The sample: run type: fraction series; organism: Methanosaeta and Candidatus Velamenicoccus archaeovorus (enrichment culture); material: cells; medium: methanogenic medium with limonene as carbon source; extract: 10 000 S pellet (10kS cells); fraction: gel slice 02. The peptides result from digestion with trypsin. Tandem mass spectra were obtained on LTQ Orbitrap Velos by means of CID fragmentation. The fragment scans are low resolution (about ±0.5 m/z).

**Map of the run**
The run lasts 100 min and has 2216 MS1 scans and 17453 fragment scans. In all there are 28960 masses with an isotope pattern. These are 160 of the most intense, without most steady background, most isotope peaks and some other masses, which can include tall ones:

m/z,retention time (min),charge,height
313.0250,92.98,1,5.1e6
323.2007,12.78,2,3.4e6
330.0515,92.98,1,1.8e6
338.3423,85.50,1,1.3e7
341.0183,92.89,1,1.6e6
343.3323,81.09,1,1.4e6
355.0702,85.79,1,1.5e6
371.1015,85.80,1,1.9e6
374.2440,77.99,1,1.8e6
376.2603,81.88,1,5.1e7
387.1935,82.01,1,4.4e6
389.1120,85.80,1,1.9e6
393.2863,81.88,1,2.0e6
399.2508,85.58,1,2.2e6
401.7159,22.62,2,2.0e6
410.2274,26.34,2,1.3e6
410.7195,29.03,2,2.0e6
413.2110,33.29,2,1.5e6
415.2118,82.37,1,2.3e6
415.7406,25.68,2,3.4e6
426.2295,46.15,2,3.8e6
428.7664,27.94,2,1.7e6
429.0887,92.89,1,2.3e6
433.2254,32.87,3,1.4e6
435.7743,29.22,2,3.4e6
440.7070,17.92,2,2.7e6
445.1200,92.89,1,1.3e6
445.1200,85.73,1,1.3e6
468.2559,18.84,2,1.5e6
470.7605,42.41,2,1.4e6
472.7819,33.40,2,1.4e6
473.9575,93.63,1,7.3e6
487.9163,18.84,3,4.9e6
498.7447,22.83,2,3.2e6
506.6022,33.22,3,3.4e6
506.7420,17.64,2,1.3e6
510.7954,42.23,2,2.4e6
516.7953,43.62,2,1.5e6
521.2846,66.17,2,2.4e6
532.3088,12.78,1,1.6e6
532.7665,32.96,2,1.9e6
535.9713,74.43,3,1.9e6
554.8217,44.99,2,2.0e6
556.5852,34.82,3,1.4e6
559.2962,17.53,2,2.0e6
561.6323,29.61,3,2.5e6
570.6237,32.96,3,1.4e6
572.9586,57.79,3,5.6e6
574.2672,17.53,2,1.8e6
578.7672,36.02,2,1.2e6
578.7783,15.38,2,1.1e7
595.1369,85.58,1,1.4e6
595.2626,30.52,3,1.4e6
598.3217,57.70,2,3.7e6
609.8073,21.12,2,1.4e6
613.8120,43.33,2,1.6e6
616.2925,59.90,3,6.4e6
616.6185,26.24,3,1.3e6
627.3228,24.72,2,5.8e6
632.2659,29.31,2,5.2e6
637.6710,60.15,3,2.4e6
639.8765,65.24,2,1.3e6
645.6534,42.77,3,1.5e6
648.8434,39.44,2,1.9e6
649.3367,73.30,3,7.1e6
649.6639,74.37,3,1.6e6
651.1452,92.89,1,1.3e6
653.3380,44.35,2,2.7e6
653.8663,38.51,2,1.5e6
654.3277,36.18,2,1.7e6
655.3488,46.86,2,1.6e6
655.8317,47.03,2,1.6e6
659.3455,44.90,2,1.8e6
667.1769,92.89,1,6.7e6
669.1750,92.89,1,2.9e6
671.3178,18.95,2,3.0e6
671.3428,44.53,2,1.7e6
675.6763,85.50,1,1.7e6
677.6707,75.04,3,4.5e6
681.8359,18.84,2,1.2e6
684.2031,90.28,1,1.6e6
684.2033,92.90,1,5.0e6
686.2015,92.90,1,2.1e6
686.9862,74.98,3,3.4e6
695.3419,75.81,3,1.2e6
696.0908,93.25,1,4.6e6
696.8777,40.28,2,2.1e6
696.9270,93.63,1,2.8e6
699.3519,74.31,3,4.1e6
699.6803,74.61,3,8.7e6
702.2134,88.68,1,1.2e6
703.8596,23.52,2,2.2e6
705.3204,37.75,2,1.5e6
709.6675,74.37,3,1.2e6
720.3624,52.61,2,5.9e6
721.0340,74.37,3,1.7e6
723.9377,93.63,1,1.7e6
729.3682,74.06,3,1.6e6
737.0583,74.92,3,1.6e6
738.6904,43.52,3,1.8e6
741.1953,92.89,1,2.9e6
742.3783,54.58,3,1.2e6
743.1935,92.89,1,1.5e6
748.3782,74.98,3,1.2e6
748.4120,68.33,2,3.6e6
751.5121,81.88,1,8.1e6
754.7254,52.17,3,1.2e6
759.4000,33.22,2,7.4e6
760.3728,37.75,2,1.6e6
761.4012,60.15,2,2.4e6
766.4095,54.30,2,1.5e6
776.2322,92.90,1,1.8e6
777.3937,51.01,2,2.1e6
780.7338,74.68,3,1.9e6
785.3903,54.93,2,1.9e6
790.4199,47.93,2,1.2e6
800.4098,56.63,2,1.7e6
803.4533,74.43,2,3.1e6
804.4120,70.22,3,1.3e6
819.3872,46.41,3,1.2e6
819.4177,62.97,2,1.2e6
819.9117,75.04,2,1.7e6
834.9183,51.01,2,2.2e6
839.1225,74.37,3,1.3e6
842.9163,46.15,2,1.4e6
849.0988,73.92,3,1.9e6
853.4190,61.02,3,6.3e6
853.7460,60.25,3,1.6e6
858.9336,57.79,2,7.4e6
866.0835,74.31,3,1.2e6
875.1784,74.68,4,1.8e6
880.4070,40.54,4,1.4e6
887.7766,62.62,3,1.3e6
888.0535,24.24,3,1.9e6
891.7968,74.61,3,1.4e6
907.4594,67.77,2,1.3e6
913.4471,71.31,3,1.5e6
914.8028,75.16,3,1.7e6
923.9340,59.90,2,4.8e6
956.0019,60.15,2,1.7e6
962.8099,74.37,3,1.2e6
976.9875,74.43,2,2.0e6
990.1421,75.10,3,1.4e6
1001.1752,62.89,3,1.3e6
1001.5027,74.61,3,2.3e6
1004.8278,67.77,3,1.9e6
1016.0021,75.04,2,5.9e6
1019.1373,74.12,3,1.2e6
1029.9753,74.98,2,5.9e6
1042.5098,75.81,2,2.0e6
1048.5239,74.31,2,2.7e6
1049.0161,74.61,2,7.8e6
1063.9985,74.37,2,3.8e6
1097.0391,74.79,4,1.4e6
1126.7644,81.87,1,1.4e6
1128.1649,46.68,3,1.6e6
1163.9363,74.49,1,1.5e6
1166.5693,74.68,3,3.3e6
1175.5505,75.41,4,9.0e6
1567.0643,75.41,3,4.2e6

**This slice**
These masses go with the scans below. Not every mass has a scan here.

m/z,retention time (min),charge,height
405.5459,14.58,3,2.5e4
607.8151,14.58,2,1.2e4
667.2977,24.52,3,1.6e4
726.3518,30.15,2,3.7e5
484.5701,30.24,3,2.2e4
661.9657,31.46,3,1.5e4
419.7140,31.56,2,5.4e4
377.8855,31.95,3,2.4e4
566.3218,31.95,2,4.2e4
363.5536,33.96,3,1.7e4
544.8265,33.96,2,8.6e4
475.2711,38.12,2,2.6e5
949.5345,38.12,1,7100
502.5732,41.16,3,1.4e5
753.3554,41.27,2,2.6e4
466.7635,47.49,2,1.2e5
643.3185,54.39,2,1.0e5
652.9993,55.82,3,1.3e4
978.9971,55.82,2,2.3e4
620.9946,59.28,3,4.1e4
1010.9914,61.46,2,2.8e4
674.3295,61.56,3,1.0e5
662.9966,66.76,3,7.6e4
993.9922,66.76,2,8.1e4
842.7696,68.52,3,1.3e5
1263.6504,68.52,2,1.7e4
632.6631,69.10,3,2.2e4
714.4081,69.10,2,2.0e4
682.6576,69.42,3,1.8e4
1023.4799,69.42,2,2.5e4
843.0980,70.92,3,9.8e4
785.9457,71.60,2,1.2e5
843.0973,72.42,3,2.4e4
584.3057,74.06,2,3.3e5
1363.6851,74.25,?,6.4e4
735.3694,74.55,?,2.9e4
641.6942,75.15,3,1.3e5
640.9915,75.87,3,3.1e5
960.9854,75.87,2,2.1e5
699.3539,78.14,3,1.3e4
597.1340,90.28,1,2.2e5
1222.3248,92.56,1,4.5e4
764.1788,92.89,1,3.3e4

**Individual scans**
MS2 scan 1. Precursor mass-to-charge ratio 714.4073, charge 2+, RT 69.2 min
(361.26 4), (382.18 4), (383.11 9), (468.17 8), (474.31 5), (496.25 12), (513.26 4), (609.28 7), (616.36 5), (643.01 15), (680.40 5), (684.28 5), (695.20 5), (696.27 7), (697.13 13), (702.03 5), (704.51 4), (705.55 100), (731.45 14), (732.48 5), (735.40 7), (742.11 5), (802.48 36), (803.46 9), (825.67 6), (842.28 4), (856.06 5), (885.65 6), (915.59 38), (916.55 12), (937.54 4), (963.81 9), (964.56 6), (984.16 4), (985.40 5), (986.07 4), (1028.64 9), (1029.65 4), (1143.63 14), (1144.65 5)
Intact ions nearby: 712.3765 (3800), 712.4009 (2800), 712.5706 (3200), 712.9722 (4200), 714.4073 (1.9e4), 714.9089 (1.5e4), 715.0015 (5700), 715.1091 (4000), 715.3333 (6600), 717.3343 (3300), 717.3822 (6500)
Leading candidate: QGVDILADAALLTK 99%
Annotated peaks:
ion	m/z
y3	361.26
b4-H2O	382.18
b4-NH3	383.11
y4	474.31
b5-NH3	496.25
b5	513.26
b6-NH3	609.28
y6	616.36
b7-NH3	680.40
p-H2O^2	705.55
y7	731.45
y7 M+1	732.48
y8	802.48
y8 M+1	803.46
y9	915.59
y9 M+1	916.55
b10-NH3	937.54
y10	1028.64
y10 M+1	1029.65
y11	1143.63
y11 M+1	1144.65

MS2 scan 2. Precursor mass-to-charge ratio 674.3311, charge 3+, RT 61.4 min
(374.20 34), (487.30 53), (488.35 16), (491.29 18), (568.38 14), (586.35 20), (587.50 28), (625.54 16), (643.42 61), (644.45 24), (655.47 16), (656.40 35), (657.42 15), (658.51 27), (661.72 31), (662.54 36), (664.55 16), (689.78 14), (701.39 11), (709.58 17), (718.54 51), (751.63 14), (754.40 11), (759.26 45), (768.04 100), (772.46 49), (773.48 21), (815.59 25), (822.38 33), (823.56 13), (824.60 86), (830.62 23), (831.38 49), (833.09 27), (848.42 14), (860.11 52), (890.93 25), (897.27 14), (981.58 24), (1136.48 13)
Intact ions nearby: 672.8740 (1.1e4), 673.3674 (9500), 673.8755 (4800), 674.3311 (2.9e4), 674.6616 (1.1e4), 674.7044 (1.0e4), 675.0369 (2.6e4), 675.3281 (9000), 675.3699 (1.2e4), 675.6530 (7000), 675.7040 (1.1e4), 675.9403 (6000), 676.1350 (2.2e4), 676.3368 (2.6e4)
Leading candidate: EVQTQDFGC(pam)GLEGVLAQR 99%
Annotated peaks:
ion	m/z
y3	374.20
y4	487.30
y4 M+1	488.35
y5-H2O or b5-H2O	568.38
y5	586.35
y11^2	587.50
b11^2	625.54
y6	643.42
y6 M+1	644.45
b12^2	689.78
b6	701.39
y13-H2O^2 or b13-H2O^2	709.58
y13^2 or b13^2	718.54
y7-H2O	754.40
b14^2	768.04
y7	772.46
y7 M+1	773.48
b15-H2O^2	815.59
b15^2	824.60
b7-NH3	831.38
y15^2	833.09
b7	848.42
b16^2	860.11
y16^2	897.27
b10	1136.48

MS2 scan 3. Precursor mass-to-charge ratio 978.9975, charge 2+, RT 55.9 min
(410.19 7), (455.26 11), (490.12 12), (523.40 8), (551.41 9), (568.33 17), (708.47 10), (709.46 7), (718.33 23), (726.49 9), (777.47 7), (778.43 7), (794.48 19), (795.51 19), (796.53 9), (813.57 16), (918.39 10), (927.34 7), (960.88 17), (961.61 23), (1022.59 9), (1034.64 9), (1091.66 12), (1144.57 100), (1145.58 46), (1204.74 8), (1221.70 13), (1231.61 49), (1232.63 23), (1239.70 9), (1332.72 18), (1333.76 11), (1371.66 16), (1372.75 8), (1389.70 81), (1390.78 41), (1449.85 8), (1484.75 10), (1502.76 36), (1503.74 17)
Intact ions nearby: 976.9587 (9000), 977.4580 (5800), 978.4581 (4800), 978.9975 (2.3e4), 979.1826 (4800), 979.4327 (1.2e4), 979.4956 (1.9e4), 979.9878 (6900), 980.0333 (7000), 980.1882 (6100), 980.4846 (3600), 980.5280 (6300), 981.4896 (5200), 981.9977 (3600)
Leading candidate: AGVNIIGTSPESIDIAEDR 90%
Annotated peaks:
ion	m/z
b5	455.26
y4	490.12
b6-NH3	551.41
b6	568.33
b8-H2O	708.47
y6	718.33
b8	726.49
b9-H2O	795.51
b9-H2O M+1	796.53
y8	918.39
b11-NH3	1022.59
y10	1144.57
y10 M+1	1145.58
b13-H2O	1221.70
y11	1231.61
y11 M+1	1232.63
b13	1239.70
y12	1332.72
y12 M+1	1333.76
y13-H2O	1371.66
y13-H2O M+1	1372.75
y13	1389.70
y13 M+1	1390.78
b15-H2O	1449.85
y14-H2O	1484.75
y14	1502.76
y14 M+1	1503.74

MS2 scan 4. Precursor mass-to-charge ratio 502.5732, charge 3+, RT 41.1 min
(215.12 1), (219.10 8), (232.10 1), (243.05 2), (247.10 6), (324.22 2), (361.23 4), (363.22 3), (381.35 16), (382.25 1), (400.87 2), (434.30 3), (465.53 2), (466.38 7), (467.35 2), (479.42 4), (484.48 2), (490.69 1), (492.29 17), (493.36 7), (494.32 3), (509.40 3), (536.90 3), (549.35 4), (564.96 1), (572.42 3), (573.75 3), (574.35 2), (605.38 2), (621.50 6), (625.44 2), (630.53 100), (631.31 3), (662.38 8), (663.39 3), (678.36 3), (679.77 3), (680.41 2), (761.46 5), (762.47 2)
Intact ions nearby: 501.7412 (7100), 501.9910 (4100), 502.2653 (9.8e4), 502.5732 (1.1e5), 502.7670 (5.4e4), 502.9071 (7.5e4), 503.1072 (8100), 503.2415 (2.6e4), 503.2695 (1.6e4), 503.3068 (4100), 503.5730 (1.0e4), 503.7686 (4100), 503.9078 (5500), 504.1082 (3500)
Leading candidate: FVLEHMAEDASTR 99%
Annotated peaks:
ion	m/z
a2	219.10
b2	247.10
y3	363.22
y4	434.30
b8^2	479.42
y9^2	509.40
b9^2	536.90
y5	549.35
b10^2	572.42
y10^2	573.75
y11^2	630.53
y6	678.36
y12^2	679.77

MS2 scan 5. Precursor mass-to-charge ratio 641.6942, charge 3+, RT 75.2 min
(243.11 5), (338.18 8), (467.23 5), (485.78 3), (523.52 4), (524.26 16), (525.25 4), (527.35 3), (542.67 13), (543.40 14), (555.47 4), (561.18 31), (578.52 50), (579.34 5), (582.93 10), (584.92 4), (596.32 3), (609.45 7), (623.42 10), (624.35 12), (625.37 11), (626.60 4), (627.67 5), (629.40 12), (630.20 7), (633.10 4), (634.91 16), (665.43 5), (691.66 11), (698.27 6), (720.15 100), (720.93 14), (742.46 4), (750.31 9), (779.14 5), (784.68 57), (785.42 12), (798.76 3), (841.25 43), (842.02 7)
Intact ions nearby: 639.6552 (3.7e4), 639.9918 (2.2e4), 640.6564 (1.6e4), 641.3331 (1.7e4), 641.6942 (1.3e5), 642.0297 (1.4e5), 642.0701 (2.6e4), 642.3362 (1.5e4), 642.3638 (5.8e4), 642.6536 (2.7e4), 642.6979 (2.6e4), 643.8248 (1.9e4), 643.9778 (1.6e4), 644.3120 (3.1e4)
Leading candidate: EILEGLLANDLLGFHIR 99%
Annotated peaks:
ion	m/z
b2	243.11
b3-H2O	338.18
b4-H2O	467.23
y8^2	485.78
b5-H2O	524.26
b5-H2O M+1	525.25
y9^2	542.67
y15^3	561.18
y10^2	578.52
y5	629.40
y5 M+1	630.20
y11^2	634.91
y12^2	691.66
y13^2	720.15
y6	742.46
b14^2 or b7-H2O	750.31
y14^2	784.68
y15^2	841.25

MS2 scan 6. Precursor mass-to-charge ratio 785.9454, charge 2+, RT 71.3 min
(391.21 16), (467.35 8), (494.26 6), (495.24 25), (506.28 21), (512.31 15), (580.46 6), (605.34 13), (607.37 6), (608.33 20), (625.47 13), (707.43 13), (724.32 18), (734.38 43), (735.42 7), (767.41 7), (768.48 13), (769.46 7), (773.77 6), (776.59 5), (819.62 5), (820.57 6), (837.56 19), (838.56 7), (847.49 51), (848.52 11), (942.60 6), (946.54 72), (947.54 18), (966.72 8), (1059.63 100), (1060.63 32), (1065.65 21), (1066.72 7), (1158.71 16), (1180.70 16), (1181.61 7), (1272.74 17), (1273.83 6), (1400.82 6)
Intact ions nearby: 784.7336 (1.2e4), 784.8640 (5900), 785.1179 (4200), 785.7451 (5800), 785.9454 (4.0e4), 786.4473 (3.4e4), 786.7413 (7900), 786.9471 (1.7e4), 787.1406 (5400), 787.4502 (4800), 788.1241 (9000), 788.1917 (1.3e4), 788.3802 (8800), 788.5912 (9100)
Leading candidate: GLGANVIVIEVDPFK 99%
Annotated peaks:
ion	m/z
y3	391.21
b6-H2O	494.26
b6-NH3	495.24
y4	506.28
b6	512.31
y5	605.34
b7-H2O	607.37
b7-NH3	608.33
b7	625.47
b8-NH3	707.43
b8	724.32
y6	734.38
y6 M+1	735.42
b9-H2O	819.62
b9-NH3	820.57
b9	837.56
b9 M+1	838.56
y7	847.49
y7 M+1	848.52
y8	946.54
y8 M+1	947.54
b10	966.72
y9	1059.63
y9 M+1	1060.63
b11	1065.65
b11 M+1	1066.72
y10	1158.71
b12	1180.70
b12 M+1	1181.61
y11	1272.74
y11 M+1	1273.83
y13	1400.82

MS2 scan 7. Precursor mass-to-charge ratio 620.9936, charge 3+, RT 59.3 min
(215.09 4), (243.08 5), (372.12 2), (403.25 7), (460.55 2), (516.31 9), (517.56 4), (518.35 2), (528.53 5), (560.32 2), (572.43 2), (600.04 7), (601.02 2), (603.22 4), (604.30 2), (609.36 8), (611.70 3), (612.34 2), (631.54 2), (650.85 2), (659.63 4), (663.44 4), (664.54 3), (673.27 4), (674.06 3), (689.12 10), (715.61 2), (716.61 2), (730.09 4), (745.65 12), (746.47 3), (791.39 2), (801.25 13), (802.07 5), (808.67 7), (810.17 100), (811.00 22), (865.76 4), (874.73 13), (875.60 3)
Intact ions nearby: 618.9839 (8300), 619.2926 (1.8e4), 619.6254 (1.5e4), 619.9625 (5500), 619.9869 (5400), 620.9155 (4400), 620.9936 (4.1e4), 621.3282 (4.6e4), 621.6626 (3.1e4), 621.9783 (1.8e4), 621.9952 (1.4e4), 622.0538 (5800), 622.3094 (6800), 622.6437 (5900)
Leading candidate: LEELDNIDKQFLVER 99%
Annotated peaks:
ion	m/z
a2	215.09
b2	243.08
b3	372.12
y3	403.25
y7^2	460.55
y4	516.31
y5	663.44
b11^2	673.27
y11^2	689.12
b12^2	730.09
y12^2	745.65
y6	791.39
y13-H2O^2 or y13-NH3^2	801.25
y13^2	810.17
y14^2	874.73

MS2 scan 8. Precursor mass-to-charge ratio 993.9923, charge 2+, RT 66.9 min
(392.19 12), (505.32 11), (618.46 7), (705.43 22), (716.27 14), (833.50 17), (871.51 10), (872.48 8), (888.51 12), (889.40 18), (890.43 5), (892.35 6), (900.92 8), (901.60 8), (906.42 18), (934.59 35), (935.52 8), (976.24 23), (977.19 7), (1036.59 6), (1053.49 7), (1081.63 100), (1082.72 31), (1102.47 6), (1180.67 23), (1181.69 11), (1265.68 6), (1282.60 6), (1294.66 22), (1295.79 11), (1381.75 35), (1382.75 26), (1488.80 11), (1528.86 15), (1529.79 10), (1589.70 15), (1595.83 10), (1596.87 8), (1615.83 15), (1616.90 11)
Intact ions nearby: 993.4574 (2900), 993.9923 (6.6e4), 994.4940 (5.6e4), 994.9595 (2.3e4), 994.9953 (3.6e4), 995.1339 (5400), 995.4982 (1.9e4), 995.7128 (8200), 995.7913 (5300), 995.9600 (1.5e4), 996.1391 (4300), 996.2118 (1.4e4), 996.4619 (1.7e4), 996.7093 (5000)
Leading candidate: GEGQSFSNVFTQSLLGSTK 99%
Annotated peaks:
ion	m/z
y4	392.19
y5	505.32
y6	618.46
y7	705.43
y8	833.50
b9-H2O	888.51
b9-NH3	889.40
b9-NH3 M+1	890.43
y17^2	900.92
b9	906.42
y9	934.59
y9 M+1	935.52
b10-NH3	1036.59
b10	1053.49
y10	1081.63
y10 M+1	1082.72
y11	1180.67
y11 M+1	1181.69
b12-NH3	1265.68
b12	1282.60
y12	1294.66
y12 M+1	1295.79
y13	1381.75
y13 M+1	1382.75
y14	1528.86
y14 M+1	1529.79
b15	1595.83
b15 M+1	1596.87
y15	1615.83
y15 M+1	1616.90

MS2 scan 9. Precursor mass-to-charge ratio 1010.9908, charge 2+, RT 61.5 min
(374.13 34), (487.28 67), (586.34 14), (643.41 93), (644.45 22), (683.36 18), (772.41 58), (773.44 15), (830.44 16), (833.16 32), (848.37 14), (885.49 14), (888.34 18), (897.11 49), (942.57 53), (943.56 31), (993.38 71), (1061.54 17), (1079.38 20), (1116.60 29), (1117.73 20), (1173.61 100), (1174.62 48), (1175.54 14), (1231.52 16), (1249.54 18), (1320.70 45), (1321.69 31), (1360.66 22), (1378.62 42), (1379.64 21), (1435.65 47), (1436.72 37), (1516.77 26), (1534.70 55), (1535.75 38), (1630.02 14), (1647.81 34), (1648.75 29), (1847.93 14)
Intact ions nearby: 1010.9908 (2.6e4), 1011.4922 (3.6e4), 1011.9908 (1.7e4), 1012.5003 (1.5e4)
The same neutral mass as scan 2, in a different charge state and at about the same time. Shared peaks include scan 2's b7, y3, y4, y6, y7, y15^2 and y16^2.
Leading candidate: EVQTQDFGC(pam)GLEGVLAQR 99%
Annotated peaks:
ion	m/z
y3	374.13
y4	487.28
b5 or y5	586.34
y6	643.41
y6 M+1	644.45
b6-H2O	683.36
y7	772.41
y7 M+1	773.44
b7-H2O	830.44
y15^2	833.16
b7	848.37
y8	885.49
b8-NH3	888.34
y16^2	897.11
y9	942.57
y9 M+1	943.56
b9-H2O	1061.54
b9	1079.38
y10	1116.60
y10 M+1	1117.73
y11	1173.61
y11 M+1	1174.62
b11-H2O	1231.52
b11	1249.54
y12	1320.70
y12 M+1	1321.69
b12-H2O	1360.66
b12	1378.62
b12 M+1	1379.64
y13 or b13	1435.65
b14-H2O	1516.77
b14	1534.70
b14 M+1	1535.75
b15	1647.81
b15 M+1	1648.75

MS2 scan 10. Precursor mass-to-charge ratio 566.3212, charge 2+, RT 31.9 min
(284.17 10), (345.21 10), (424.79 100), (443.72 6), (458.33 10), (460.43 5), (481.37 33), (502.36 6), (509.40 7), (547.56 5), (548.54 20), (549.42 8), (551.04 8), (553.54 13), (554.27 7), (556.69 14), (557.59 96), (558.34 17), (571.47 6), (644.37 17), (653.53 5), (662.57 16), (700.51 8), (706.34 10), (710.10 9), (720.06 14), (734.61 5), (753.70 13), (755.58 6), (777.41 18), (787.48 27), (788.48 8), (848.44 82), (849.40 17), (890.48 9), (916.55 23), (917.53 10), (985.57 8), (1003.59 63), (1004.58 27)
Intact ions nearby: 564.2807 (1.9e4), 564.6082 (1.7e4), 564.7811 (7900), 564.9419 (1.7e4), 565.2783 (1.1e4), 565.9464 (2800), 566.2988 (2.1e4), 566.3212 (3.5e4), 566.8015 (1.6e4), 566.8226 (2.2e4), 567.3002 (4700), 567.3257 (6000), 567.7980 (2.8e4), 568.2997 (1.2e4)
Leading candidate: KSESELLGLR 99%
Annotated peaks:
ion	m/z
b3 or y3	345.21
y4	458.33
y9^2	502.36
p-H2O^2	557.59
y5	571.47
y6	700.51
y7 or b7	787.48
y8	916.55
y8 M+1	917.53
y9-H2O	985.57
y9	1003.59
y9 M+1	1004.58

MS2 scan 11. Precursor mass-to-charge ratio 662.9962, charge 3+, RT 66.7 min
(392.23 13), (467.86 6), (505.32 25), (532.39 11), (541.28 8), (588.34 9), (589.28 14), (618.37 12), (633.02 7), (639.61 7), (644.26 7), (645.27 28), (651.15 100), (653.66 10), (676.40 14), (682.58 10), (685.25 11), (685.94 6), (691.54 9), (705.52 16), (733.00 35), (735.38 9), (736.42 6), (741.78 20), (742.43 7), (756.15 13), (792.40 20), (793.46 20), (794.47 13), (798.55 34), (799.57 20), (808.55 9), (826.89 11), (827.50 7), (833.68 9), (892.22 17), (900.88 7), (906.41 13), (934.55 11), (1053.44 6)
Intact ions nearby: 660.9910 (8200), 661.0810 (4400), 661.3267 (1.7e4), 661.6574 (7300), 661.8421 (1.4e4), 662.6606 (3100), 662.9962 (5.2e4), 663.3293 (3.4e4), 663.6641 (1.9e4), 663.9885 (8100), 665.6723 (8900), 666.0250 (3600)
Same neutral mass as scan 8, in a different charge state and at about the same time. The peaks in common include that scan's b9, b10, y4, y5, y6, y7, y9 and y17^2.
Leading candidate: GEGQSFSNVFTQSLLGSTK 99%
Annotated peaks:
ion	m/z
y4	392.23
y9^2	467.86
y5	505.32
y10-H2O^2	532.39
y10^2	541.28
b6-H2O	588.34
b6-NH3	589.28
y6	618.37
b12-H2O^2	633.02
b13-H2O^2 or b7-NH3	676.40
b13^2	685.25
y13^2	691.54
y7	705.52
b14-H2O^2	733.00
b14^2	741.78
b15^2	798.55
y15^2	808.55
b16^2	826.89
y17^2	900.88
b9	906.41
y9	934.55
b10	1053.44

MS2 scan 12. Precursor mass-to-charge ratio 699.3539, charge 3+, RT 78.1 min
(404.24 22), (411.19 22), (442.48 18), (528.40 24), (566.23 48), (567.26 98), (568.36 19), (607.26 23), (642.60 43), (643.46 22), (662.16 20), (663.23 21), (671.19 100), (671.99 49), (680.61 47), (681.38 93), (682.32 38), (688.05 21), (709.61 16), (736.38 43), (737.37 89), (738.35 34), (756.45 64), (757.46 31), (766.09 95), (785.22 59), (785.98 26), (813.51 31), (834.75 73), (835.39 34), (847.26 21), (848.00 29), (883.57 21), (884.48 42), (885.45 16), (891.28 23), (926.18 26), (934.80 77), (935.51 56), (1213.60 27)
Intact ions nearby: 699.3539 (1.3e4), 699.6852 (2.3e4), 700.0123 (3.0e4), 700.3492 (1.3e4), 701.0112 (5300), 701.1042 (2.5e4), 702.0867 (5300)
Leading candidate: AFPSYVAFTKDGQVLVGEPA 55%; alternatively AEKLGAGEILLTSMDFDGTK 10%
Another sequence also explains some of the peaks.
Annotated peaks, assuming the first:
ion	m/z
b8^2	442.48
b5	566.23
y12^2	607.26
b12^2	642.60
y13^2	680.61
b7	736.38
b14^2	756.45
y15^2	766.09
y16^2	847.26
b8	883.57
y17^2 or b17^2	891.28
y12	1213.60

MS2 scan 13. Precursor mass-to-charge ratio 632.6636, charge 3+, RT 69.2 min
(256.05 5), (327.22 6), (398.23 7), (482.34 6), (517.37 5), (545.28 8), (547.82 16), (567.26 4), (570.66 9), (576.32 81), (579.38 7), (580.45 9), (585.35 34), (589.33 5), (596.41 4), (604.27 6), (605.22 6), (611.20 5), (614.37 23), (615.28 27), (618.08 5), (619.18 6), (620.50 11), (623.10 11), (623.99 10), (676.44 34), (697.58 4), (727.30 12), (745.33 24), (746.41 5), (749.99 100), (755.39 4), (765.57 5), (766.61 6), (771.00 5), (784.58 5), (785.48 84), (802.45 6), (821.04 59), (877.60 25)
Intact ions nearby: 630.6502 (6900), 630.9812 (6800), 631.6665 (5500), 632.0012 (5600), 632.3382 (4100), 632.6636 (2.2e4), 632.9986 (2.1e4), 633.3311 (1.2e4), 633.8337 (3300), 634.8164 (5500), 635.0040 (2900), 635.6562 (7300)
Leading candidate: AALAAFSLGPAFFDDARR 90%
Annotated peaks:
ion	m/z
b3	256.05
b4	327.22
b5	398.23
y4	517.37
b6	545.28
y9^2 or y15^3	547.82
y10-H2O^2	567.26
y10^2	576.32
y16^3	585.35
b7-H2O or y5-H2O	614.37
y5-NH3	615.28
y12^2	676.44
b8	745.33
b8 M+1	746.41
y13^2	749.99
y14^2	785.48
b9	802.45
y15^2	821.04
y16^2	877.60

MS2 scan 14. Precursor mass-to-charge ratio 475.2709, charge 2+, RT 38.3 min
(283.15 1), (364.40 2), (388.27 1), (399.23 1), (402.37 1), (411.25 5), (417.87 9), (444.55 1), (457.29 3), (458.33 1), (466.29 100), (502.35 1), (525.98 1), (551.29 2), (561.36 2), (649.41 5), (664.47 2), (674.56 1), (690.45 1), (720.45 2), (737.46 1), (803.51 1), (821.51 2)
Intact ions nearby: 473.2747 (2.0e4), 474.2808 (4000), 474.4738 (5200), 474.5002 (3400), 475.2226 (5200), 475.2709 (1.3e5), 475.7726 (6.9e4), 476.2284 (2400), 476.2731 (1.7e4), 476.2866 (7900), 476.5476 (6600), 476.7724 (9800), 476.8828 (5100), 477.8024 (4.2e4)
Leading candidate: GATAFILEK 99%
Annotated peaks:
ion	m/z
y7^2	411.25
p-H2O^2	466.29
b6	561.36
y5	649.41
y6	720.45
y7	821.51

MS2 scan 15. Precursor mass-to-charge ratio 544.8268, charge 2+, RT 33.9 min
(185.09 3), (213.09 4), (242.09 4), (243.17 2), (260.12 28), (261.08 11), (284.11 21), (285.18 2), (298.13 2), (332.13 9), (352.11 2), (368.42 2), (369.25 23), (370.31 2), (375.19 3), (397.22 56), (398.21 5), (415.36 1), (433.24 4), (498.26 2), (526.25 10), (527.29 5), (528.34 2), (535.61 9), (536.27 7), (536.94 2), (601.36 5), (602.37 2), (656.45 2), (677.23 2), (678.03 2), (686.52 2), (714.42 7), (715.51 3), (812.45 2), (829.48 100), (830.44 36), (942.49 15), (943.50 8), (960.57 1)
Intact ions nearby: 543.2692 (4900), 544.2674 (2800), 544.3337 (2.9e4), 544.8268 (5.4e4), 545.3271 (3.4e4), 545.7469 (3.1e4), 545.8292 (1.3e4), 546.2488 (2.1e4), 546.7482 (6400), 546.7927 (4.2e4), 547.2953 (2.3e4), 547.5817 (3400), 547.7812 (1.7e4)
Leading candidate: RIYPAIDIK 99%
Annotated peaks:
ion	m/z
y2	260.12
y3	375.19
b3	433.24
p-H2O^2	535.61
b5	601.36
b5 M+1	602.37
b6	714.42
b6 M+1	715.51
b7-NH3	812.45
b7	829.48
b7 M+1	830.44
b8	942.49
b8 M+1	943.50

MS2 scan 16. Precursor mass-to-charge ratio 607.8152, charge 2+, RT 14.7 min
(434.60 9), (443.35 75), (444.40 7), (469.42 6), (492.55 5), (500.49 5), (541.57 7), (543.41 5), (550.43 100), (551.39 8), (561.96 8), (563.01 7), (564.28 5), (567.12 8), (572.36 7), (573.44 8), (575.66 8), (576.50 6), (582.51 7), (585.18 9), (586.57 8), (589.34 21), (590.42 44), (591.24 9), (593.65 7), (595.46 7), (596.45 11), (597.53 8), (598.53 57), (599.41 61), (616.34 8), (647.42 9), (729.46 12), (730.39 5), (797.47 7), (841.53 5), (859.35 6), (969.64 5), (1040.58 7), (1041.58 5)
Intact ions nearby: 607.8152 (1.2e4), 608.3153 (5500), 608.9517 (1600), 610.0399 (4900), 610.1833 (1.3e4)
Leading candidate: DVDRLNQQAR 99%
Annotated peaks:
ion	m/z
y7^2	443.35
b4-NH3	469.42
y9^2	550.43
p-H2O^2	598.53
y5	616.34
y6	729.46
y6 M+1	730.39
b7	841.53
b8	969.64
b9	1040.58
b9 M+1	1041.58

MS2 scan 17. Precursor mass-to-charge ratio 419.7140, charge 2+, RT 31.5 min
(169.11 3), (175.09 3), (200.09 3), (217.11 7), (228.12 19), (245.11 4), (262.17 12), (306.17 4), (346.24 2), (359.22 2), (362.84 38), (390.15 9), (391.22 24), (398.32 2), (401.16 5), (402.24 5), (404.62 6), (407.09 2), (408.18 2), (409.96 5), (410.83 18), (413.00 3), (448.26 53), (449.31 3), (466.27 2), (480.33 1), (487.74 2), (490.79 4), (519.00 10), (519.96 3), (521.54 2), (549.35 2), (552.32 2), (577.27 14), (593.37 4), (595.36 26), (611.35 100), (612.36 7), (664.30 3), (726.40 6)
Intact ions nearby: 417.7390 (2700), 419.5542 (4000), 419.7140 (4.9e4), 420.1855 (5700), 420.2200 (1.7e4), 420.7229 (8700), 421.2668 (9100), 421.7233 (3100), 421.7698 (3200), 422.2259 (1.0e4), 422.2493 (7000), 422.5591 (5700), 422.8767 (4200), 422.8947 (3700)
Leading candidate: GGIYWSR 99%
Annotated peaks:
ion	m/z
y1	175.09
a3	200.09
b3	228.12
y2-NH3	245.11
y2	262.17
y4^2	306.17
y5^2	362.84
b4	391.22
p-H2O^2	410.83
y3	448.26
y3 M+1	449.31
b5	577.27
y4-H2O	593.37
y4	611.35
y4 M+1	612.36
b6	664.30

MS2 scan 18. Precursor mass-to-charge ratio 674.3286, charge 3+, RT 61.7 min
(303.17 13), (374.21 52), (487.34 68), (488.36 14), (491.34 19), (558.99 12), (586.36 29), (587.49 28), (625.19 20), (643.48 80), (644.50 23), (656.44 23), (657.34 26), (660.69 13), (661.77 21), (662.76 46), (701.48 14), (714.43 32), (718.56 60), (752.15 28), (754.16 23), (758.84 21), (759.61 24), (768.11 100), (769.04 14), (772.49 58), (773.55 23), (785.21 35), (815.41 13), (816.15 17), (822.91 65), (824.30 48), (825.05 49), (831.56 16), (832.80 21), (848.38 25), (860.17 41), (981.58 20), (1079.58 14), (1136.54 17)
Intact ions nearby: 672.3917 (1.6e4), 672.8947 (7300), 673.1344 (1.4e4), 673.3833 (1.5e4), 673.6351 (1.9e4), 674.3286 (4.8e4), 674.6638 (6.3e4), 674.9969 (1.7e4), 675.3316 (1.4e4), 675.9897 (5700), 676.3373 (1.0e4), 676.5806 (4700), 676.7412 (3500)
Same neutral mass as scan 9, in a different charge state and at about the same time. Recurring here: that scan's b7, b9, y3, y4, y6, y7 and y15^2.
Leading candidate: EVQTQDFGC(pam)GLEGVLAQR 99%
Annotated peaks:
ion	m/z
y2	303.17
y3	374.21
y4	487.34
y4 M+1	488.36
y10^2	558.99
b5 or y5	586.36
b11^2	625.19
y6	643.48
y6 M+1	644.50
y12^2	660.69
b6	701.48
y13^2 or b13^2	718.56
b14-H2O^2	758.84
b14^2	768.11
y7	772.49
y7 M+1	773.55
b15-H2O^2	815.41
b15^2	824.30
y15^2	832.80
b7	848.38
b16^2	860.17
b9	1079.58
b10	1136.54

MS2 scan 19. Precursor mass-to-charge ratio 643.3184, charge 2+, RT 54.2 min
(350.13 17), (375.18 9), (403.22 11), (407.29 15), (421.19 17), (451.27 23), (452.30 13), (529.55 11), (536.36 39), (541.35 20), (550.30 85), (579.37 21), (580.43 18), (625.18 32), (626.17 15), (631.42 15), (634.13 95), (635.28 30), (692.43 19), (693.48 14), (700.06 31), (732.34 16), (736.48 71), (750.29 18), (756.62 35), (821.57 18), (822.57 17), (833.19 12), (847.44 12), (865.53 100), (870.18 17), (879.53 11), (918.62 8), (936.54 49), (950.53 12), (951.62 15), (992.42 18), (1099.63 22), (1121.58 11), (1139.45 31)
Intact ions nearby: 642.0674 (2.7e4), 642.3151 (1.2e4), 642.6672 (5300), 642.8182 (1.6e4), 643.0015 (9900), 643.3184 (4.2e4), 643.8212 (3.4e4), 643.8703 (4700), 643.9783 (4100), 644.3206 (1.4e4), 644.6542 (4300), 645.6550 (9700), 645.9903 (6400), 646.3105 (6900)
Leading candidate: ADYAETVELFK 99%
Annotated peaks:
ion	m/z
b3	350.13
b4-H2O	403.22
y3	407.29
b4	421.19
y4	536.36
b5 or y9^2	550.30
p-H2O^2	634.13
b7-H2O	732.34
y6	736.48
b7	750.29
y7-H2O	847.44
y7	865.53
b8	879.53
y8	936.54
b9	992.42
y9	1099.63
b10-H2O	1121.58
b10	1139.45

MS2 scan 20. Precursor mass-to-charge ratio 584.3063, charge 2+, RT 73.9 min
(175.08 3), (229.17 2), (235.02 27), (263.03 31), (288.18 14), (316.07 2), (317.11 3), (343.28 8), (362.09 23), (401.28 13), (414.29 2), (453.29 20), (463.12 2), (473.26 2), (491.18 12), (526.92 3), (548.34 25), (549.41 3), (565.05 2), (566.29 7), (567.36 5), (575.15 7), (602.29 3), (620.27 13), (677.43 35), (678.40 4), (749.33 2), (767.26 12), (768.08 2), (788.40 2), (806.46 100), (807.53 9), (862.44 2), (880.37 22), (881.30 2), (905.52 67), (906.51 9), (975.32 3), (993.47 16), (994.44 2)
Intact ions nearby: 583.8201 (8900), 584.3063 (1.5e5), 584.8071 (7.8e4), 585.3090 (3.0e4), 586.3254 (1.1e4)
Leading candidate: DFVEEFILR 99%
Annotated peaks:
ion	m/z
y1	175.08
a2	235.02
b2	263.03
y2	288.18
b3	362.09
y3	401.28
y7^2	453.29
b4-H2O	473.26
b4	491.18
y8^2	526.92
y4	548.34
y4 M+1	549.41
b5-H2O	602.29
b5	620.27
y5	677.43
y5 M+1	678.40
b6-H2O	749.33
b6	767.26
b6 M+1	768.08
y6-H2O	788.40
y6	806.46
y6 M+1	807.53
b7-H2O	862.44
b7	880.37
b7 M+1	881.30
y7	905.52
y7 M+1	906.51
b8-H2O	975.32
b8	993.47
b8 M+1	994.44

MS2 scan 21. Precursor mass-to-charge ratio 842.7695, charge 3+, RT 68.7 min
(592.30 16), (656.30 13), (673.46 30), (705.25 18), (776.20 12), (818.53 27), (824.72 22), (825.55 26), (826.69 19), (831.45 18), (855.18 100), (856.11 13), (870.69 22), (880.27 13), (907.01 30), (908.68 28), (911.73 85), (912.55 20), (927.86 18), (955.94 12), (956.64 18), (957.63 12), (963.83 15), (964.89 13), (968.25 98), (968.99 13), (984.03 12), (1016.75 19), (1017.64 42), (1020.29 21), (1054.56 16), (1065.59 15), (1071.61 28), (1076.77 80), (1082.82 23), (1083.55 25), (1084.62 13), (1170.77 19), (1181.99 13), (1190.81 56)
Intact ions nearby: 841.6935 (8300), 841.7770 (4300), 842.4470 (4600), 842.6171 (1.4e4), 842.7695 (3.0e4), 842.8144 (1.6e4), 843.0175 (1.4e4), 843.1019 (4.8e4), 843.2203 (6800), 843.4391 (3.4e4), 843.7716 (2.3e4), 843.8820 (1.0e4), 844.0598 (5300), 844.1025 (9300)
Leading candidate: EIGNNASLANVSWVNNGLGQIDIK 90%
Annotated peaks:
ion	m/z
y6	673.46
y8-H2O	825.55
b18^2	927.86
b20^2	1020.29
y10-NH3	1054.56
b11-H2O	1065.59
y10	1071.61
b21^2	1076.77
b11	1083.55
b11 M+1	1084.62
y11	1170.77
b23^2	1190.81

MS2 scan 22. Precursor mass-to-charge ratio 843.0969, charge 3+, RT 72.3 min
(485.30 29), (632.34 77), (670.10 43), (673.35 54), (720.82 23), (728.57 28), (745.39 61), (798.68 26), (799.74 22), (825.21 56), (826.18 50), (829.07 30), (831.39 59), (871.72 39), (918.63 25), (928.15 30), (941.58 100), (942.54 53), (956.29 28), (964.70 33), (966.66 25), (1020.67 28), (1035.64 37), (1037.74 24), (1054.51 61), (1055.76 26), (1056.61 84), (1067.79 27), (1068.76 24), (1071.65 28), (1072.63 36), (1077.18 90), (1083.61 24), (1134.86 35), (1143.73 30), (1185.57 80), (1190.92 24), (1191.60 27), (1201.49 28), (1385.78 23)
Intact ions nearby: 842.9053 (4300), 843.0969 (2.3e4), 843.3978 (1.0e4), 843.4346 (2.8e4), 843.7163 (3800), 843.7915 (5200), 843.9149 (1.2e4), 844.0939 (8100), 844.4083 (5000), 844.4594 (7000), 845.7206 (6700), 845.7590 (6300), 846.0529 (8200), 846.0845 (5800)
Relative to scan 21, this peptide measures about 0.98 Da heavier. Recurring here: scan 21's b11, b18^2, b20^2, b21^2 and y6.
Leading candidate: EIGNNASLANVSWVNN(deam)GLGQIDIK 85%; alternatively EIGNNASLANVSWVN(deam)NGLGQIDIK 5%
Localization is not certain.
Annotated peaks, assuming the first:
ion	m/z
b13-H2O^2	670.10
y6	673.35
b14^2	728.57
b17^2	871.72
b18^2	928.15
b20^2	1020.67
y10	1072.63
b21^2	1077.18
b11	1083.61
b22^2	1134.86

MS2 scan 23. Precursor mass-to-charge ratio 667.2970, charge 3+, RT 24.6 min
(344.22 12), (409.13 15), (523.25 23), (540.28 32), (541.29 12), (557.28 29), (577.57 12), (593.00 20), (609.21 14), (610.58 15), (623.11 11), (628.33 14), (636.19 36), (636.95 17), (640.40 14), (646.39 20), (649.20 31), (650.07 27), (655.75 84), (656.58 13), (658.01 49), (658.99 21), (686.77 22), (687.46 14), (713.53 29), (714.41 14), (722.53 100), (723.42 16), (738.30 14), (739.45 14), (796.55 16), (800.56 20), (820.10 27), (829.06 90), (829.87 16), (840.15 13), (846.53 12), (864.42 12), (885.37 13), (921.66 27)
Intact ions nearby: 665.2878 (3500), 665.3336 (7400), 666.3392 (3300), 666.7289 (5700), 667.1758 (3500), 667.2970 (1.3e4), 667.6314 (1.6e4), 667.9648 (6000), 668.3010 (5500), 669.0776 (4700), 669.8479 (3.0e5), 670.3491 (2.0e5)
Leading candidate: ASNAGGVATSGLEM(ox)SQNSM(ox)R 99%
Annotated peaks:
ion	m/z
b4	344.22
y3	409.13
y4	523.25
b7-NH3	540.28
b7-NH3 M+1	541.29
b7	557.28
y10^2	593.00
b8	628.33
y11^2	636.19
y12^2	686.77
y13^2	722.53
y6	738.30
b17^2	796.55
y15^2	800.56
y16^2	829.06
b18^2	840.15
y17^2	864.42
y7	885.37
y18^2	921.66

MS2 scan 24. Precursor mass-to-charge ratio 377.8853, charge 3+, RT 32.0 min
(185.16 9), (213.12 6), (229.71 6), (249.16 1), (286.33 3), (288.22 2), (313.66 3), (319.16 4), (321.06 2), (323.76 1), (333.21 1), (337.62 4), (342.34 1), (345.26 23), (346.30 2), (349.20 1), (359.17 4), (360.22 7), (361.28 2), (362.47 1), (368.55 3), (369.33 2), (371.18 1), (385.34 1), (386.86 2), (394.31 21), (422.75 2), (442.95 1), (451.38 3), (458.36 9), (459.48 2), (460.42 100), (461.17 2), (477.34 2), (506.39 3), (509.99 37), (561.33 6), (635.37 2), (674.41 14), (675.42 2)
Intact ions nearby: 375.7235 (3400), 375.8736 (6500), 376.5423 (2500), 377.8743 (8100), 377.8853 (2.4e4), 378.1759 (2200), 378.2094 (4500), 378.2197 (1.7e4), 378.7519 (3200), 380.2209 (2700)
Leading candidate: KSESELLGLR 95%
Annotated peaks:
ion	m/z
y4^2	229.71
y5^2	286.33
y3 or b3	345.26
y7^2 or b7^2	394.31
y4	458.36
y4 M+1	459.48
b5	561.33
b6	674.41
b6 M+1	675.42

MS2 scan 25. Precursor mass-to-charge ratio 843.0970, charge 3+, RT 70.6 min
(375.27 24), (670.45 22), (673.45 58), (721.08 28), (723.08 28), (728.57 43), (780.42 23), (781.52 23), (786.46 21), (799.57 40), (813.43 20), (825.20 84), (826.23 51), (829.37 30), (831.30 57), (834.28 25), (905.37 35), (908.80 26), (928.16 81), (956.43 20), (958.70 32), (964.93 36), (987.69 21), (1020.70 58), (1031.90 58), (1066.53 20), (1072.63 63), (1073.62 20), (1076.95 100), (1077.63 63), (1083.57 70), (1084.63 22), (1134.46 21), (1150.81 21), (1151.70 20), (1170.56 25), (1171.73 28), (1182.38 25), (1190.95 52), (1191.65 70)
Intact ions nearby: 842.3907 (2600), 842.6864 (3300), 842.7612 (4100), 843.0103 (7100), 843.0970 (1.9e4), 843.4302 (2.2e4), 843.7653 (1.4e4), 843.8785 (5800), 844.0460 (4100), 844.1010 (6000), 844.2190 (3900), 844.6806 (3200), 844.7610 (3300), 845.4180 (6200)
The same precursor as scan 22, but 2 min earlier. Recurring here: that scan's b11, b14^2, b18^2, b20^2, b21^2, y6 and y10.
Leading candidate: EIGNNASLANVSWVNN(deam)GLGQIDIK 80%; alternatively EIGNNASLANVSWVN(deam)NGLGQIDIK 5%
Localization is not certain.
Annotated peaks, assuming the first:
ion	m/z
y3	375.27
y6	673.45
y13^2	723.08
b14^2	728.57
y7	786.46
b8	799.57
y15^2	829.37
b18^2	928.16
y9	958.70
y18^2	964.93
b20^2	1020.70
b11-NH3	1066.53
y10	1072.63
y10 M+1	1073.62
b21^2	1076.95
b11	1083.57
b11 M+1	1084.63
b12	1170.56
y11	1171.73
b23-H2O^2	1182.38

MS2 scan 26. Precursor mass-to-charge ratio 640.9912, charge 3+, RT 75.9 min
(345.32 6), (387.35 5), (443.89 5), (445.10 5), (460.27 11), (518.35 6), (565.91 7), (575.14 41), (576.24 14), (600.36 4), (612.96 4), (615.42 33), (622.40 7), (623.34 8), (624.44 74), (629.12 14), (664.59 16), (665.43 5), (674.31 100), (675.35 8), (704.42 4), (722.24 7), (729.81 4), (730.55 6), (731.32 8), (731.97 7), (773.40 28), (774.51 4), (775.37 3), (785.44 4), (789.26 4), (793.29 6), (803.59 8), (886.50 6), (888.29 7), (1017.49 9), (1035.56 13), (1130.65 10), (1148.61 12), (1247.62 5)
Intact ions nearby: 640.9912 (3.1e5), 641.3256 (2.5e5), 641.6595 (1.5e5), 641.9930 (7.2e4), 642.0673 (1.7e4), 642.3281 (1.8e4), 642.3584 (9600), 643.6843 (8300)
Leading candidate: ESVFMQALELVVDDPTK 99%
Annotated peaks:
ion	m/z
y3	345.32
y7^2	387.35
y8^2	443.89
y4	460.27
b9^2	518.35
b10-H2O^2	565.91
y5 or b10^2	575.14
y11^2	600.36
b11-H2O^2	615.42
b11^2	624.44
y12^2	664.59
y6	674.31
y6 M+1	675.35
b6	722.24
y13^2	729.81
b13^2	731.32
y7	773.40
y7 M+1	774.51
b7	793.29
y14^2	803.59
y8	886.50
b9-H2O	1017.49
b9	1035.56
b10-H2O	1130.65
b10	1148.61
b11	1247.62

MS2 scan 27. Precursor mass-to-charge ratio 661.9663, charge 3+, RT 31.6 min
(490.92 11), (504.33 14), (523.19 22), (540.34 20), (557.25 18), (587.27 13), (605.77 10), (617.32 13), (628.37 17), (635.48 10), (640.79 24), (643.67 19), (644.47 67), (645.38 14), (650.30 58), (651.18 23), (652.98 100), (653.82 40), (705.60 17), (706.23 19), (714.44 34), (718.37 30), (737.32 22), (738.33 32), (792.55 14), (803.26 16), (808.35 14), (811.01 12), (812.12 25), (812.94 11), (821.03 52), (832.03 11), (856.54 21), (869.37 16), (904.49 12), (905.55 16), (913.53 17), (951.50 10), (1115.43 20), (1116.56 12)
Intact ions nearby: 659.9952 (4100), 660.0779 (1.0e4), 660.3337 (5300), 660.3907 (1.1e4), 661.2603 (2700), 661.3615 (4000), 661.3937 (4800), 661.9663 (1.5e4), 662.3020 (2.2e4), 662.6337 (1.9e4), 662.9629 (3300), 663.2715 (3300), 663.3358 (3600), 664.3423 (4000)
Against scan 23, this peptide measures about 15.99 Da lighter. The peaks in common include that scan's b7, y4 and y6. Shifted by that mass, divided by the ion's charge: that scan's b18^2 to 832.03, y7 to 869.37, y13^2 to 714.44, y15^2 to 792.55, y16^2 to 821.03.
Leading candidate: ASNAGGVATSGLEMSQNSM(ox)R 98%
Annotated peaks:
ion	m/z
y4	523.19
b7	557.25
y11^2 or b8	628.37
y13^2	714.44
y6	738.33
y15^2	792.55
y16^2	821.03
b18^2	832.03
y17^2	856.54
y7	869.37
b19^2	905.55
y18^2	913.53
b13	1115.43
b13 M+1	1116.56

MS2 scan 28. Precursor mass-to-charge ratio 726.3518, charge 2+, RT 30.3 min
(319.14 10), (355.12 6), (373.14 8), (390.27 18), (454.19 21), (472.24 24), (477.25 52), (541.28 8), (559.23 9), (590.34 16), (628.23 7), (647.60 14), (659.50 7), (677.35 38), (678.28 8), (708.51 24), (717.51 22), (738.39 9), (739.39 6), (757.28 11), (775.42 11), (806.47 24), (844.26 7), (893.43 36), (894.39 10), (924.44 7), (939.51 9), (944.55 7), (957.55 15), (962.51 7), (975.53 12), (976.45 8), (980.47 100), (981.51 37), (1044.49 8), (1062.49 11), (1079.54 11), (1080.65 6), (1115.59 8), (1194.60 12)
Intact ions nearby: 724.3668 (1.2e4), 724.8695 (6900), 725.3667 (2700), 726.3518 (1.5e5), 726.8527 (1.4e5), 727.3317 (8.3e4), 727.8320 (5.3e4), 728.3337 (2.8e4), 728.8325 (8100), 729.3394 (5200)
Leading candidate: GTVDVSSESLSAGSR 99%
Annotated peaks:
ion	m/z
y3	319.14
b4-H2O	355.12
b4	373.14
y4	390.27
b5-H2O	454.19
b5	472.24
y5	477.25
b6-H2O	541.28
b6	559.23
y6	590.34
b7-H2O	628.23
y13^2	647.60
y7-H2O	659.50
y7	677.35
y7 M+1	678.28
p-H2O^2	717.51
b8-H2O	757.28
b8	775.42
y8	806.47
b9-H2O	844.26
y9	893.43
y9 M+1	894.39
b10-H2O	957.55
y10-H2O	962.51
b10	975.53
b10 M+1	976.45
y10	980.47
y10 M+1	981.51
b11-H2O	1044.49
b11	1062.49
y11	1079.54
y11 M+1	1080.65
b12-H2O	1115.59
y12	1194.60

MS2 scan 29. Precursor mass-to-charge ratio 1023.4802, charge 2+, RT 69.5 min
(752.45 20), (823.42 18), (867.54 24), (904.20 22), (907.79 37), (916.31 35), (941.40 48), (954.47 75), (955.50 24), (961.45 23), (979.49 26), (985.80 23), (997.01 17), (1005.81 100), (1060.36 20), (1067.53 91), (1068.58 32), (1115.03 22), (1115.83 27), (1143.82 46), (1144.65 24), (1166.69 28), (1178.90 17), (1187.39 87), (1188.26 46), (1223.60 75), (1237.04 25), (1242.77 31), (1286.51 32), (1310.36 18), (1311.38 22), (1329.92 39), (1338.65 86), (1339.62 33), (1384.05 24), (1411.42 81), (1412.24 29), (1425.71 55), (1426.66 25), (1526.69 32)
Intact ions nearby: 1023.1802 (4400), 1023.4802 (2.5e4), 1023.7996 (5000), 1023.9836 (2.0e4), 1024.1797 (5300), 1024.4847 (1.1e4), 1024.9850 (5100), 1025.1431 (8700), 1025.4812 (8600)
Leading candidate: LTFGTTSDGVLSDFNNAMR 99%
Annotated peaks:
ion	m/z
y6	752.45
b8	823.42
y7	867.54
y8	954.47
y8 M+1	955.50
b10-H2O	961.45
b10	979.49
y9	1067.53
y9 M+1	1068.58
y10	1166.69
y11	1223.60
y12	1338.65
y12 M+1	1339.62
y13	1425.71
y13 M+1	1426.66
y14	1526.69

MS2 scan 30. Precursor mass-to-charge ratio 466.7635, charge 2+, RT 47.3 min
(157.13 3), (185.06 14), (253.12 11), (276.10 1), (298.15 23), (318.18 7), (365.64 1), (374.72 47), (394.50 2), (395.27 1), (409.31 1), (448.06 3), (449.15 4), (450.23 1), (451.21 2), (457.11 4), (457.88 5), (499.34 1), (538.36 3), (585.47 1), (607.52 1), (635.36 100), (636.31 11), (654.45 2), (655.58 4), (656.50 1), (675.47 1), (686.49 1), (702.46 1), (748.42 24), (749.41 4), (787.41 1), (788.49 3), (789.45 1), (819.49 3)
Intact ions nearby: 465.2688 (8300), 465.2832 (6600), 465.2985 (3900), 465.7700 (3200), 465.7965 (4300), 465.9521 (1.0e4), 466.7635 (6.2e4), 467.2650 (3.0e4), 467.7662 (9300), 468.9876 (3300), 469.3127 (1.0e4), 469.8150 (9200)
Leading candidate: LALPSFER 99%
Annotated peaks:
ion	m/z
b2	185.06
b3	298.15
y5^2	318.18
y6^2	374.72
y3	451.21
p-H2O^2	457.88
y4	538.36
y5	635.36
y5 M+1	636.31
y6	748.42
y6 M+1	749.41
y7	819.49

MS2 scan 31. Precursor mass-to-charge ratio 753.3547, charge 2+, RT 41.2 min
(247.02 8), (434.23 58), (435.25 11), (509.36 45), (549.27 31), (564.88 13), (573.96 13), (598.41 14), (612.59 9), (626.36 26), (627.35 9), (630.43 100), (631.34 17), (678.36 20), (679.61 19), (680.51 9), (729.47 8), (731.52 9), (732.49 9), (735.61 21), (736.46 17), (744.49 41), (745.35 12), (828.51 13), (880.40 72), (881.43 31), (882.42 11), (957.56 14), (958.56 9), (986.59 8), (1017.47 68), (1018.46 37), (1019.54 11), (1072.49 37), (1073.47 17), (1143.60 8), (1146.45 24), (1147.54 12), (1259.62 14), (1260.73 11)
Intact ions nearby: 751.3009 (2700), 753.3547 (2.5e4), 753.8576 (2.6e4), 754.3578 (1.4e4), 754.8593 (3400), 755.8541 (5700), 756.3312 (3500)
The same neutral mass as scan 4, at another charge and at about the same time. Recurring here: scan 4's b2, y4, y5, y6, y9^2, y10^2 and y11^2.
Leading candidate: FVLEHMAEDASTR 99%
Annotated peaks:
ion	m/z
b2	247.02
y4	434.23
y4 M+1	435.25
y9^2	509.36
y5	549.27
y10-H2O^2	564.88
y10^2	573.96
a5	598.41
b5	626.36
b5 M+1	627.35
y11^2	630.43
y6	678.36
p-H2O^2	744.49
b7	828.51
y8	880.40
y8 M+1	881.43
b8	957.56
b8 M+1	958.56
y9	1017.47
y9 M+1	1018.46
b9	1072.49
b9 M+1	1073.47
b10	1143.60
y10	1146.45
y10 M+1	1147.54
y11	1259.62
y11 M+1	1260.73

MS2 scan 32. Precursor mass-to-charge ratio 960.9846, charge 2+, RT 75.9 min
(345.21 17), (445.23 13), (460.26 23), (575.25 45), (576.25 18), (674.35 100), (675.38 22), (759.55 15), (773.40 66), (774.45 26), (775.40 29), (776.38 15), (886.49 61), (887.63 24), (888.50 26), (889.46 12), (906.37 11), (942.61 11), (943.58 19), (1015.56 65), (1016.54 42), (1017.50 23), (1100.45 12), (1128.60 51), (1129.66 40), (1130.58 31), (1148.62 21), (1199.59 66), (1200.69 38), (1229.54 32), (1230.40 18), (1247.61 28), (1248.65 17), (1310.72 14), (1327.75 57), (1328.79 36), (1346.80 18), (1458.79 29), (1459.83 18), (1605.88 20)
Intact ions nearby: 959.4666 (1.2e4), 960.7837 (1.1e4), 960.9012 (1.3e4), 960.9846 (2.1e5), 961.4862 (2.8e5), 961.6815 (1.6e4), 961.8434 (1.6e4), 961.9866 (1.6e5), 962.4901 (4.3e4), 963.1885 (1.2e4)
The same neutral mass as scan 26, at another charge and at about the same time. Shared peaks include that scan's b10, b11, y3, y4, y6, y7 and y8.
Leading candidate: ESVFMQALELVVDDPTK 99%
Annotated peaks:
ion	m/z
y3	345.21
b4-H2O	445.23
y4	460.26
y5	575.25
y6	674.35
y6 M+1	675.38
y7	773.40
y7 M+1	774.45
b7-H2O	775.40
y8	886.49
y8 M+1	887.63
b8-H2O	888.50
b8	906.37
y9	1015.56
y9 M+1	1016.54
y10	1128.60
y10 M+1	1129.66
b10	1148.62
y11	1199.59
y11 M+1	1200.69
b11-H2O	1229.54
b11-H2O M+1	1230.40
b11	1247.61
b11 M+1	1248.65
y12-NH3	1310.72
y12	1327.75
y12 M+1	1328.79
b12	1346.80
y13	1458.79
y13 M+1	1459.83
y14	1605.88

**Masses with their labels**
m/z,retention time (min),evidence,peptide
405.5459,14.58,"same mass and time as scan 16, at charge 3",DVDRLNQQAR
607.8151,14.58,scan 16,DVDRLNQQAR
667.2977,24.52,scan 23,ASNAGGVATSGLEM(ox)SQNSM(ox)R
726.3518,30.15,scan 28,GTVDVSSESLSAGSR
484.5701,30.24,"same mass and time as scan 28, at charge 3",GTVDVSSESLSAGSR
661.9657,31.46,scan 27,ASNAGGVATSGLEMSQNSM(ox)R
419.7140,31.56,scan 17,GGIYWSR
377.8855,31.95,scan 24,KSESELLGLR
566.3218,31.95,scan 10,KSESELLGLR
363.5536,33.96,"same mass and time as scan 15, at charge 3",RIYPAIDIK
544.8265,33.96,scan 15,RIYPAIDIK
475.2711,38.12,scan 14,GATAFILEK
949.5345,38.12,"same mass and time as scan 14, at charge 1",GATAFILEK
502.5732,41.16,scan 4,FVLEHMAEDASTR
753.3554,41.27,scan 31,FVLEHMAEDASTR
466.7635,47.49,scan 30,LALPSFER
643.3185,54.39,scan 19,ADYAETVELFK
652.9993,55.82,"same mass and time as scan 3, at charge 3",AGVNIIGTSPESIDIAEDR
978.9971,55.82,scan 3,AGVNIIGTSPESIDIAEDR
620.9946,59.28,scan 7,LEELDNIDKQFLVER
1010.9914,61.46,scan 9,EVQTQDFGC(pam)GLEGVLAQR
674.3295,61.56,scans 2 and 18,EVQTQDFGC(pam)GLEGVLAQR
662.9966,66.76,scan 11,GEGQSFSNVFTQSLLGSTK
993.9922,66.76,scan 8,GEGQSFSNVFTQSLLGSTK
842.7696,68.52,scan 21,EIGNNASLANVSWVNNGLGQIDIK
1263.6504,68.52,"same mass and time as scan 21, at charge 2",EIGNNASLANVSWVNNGLGQIDIK
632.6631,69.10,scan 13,AALAAFSLGPAFFDDARR
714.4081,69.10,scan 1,QGVDILADAALLTK
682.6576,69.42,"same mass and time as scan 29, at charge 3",LTFGTTSDGVLSDFNNAMR
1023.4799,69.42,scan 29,LTFGTTSDGVLSDFNNAMR
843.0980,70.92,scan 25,EIGNNASLANVSWVNN(deam)GLGQIDIK (site uncertain)
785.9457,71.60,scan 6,GLGANVIVIEVDPFK
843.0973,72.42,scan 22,EIGNNASLANVSWVNN(deam)GLGQIDIK (site uncertain)
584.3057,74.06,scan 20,DFVEEFILR
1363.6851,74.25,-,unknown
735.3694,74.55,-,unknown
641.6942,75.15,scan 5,EILEGLLANDLLGFHIR
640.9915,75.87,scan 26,ESVFMQALELVVDDPTK
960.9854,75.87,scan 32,ESVFMQALELVVDDPTK
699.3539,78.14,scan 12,AFPSYVAFTKDGQVLVGEPA (uncertain)
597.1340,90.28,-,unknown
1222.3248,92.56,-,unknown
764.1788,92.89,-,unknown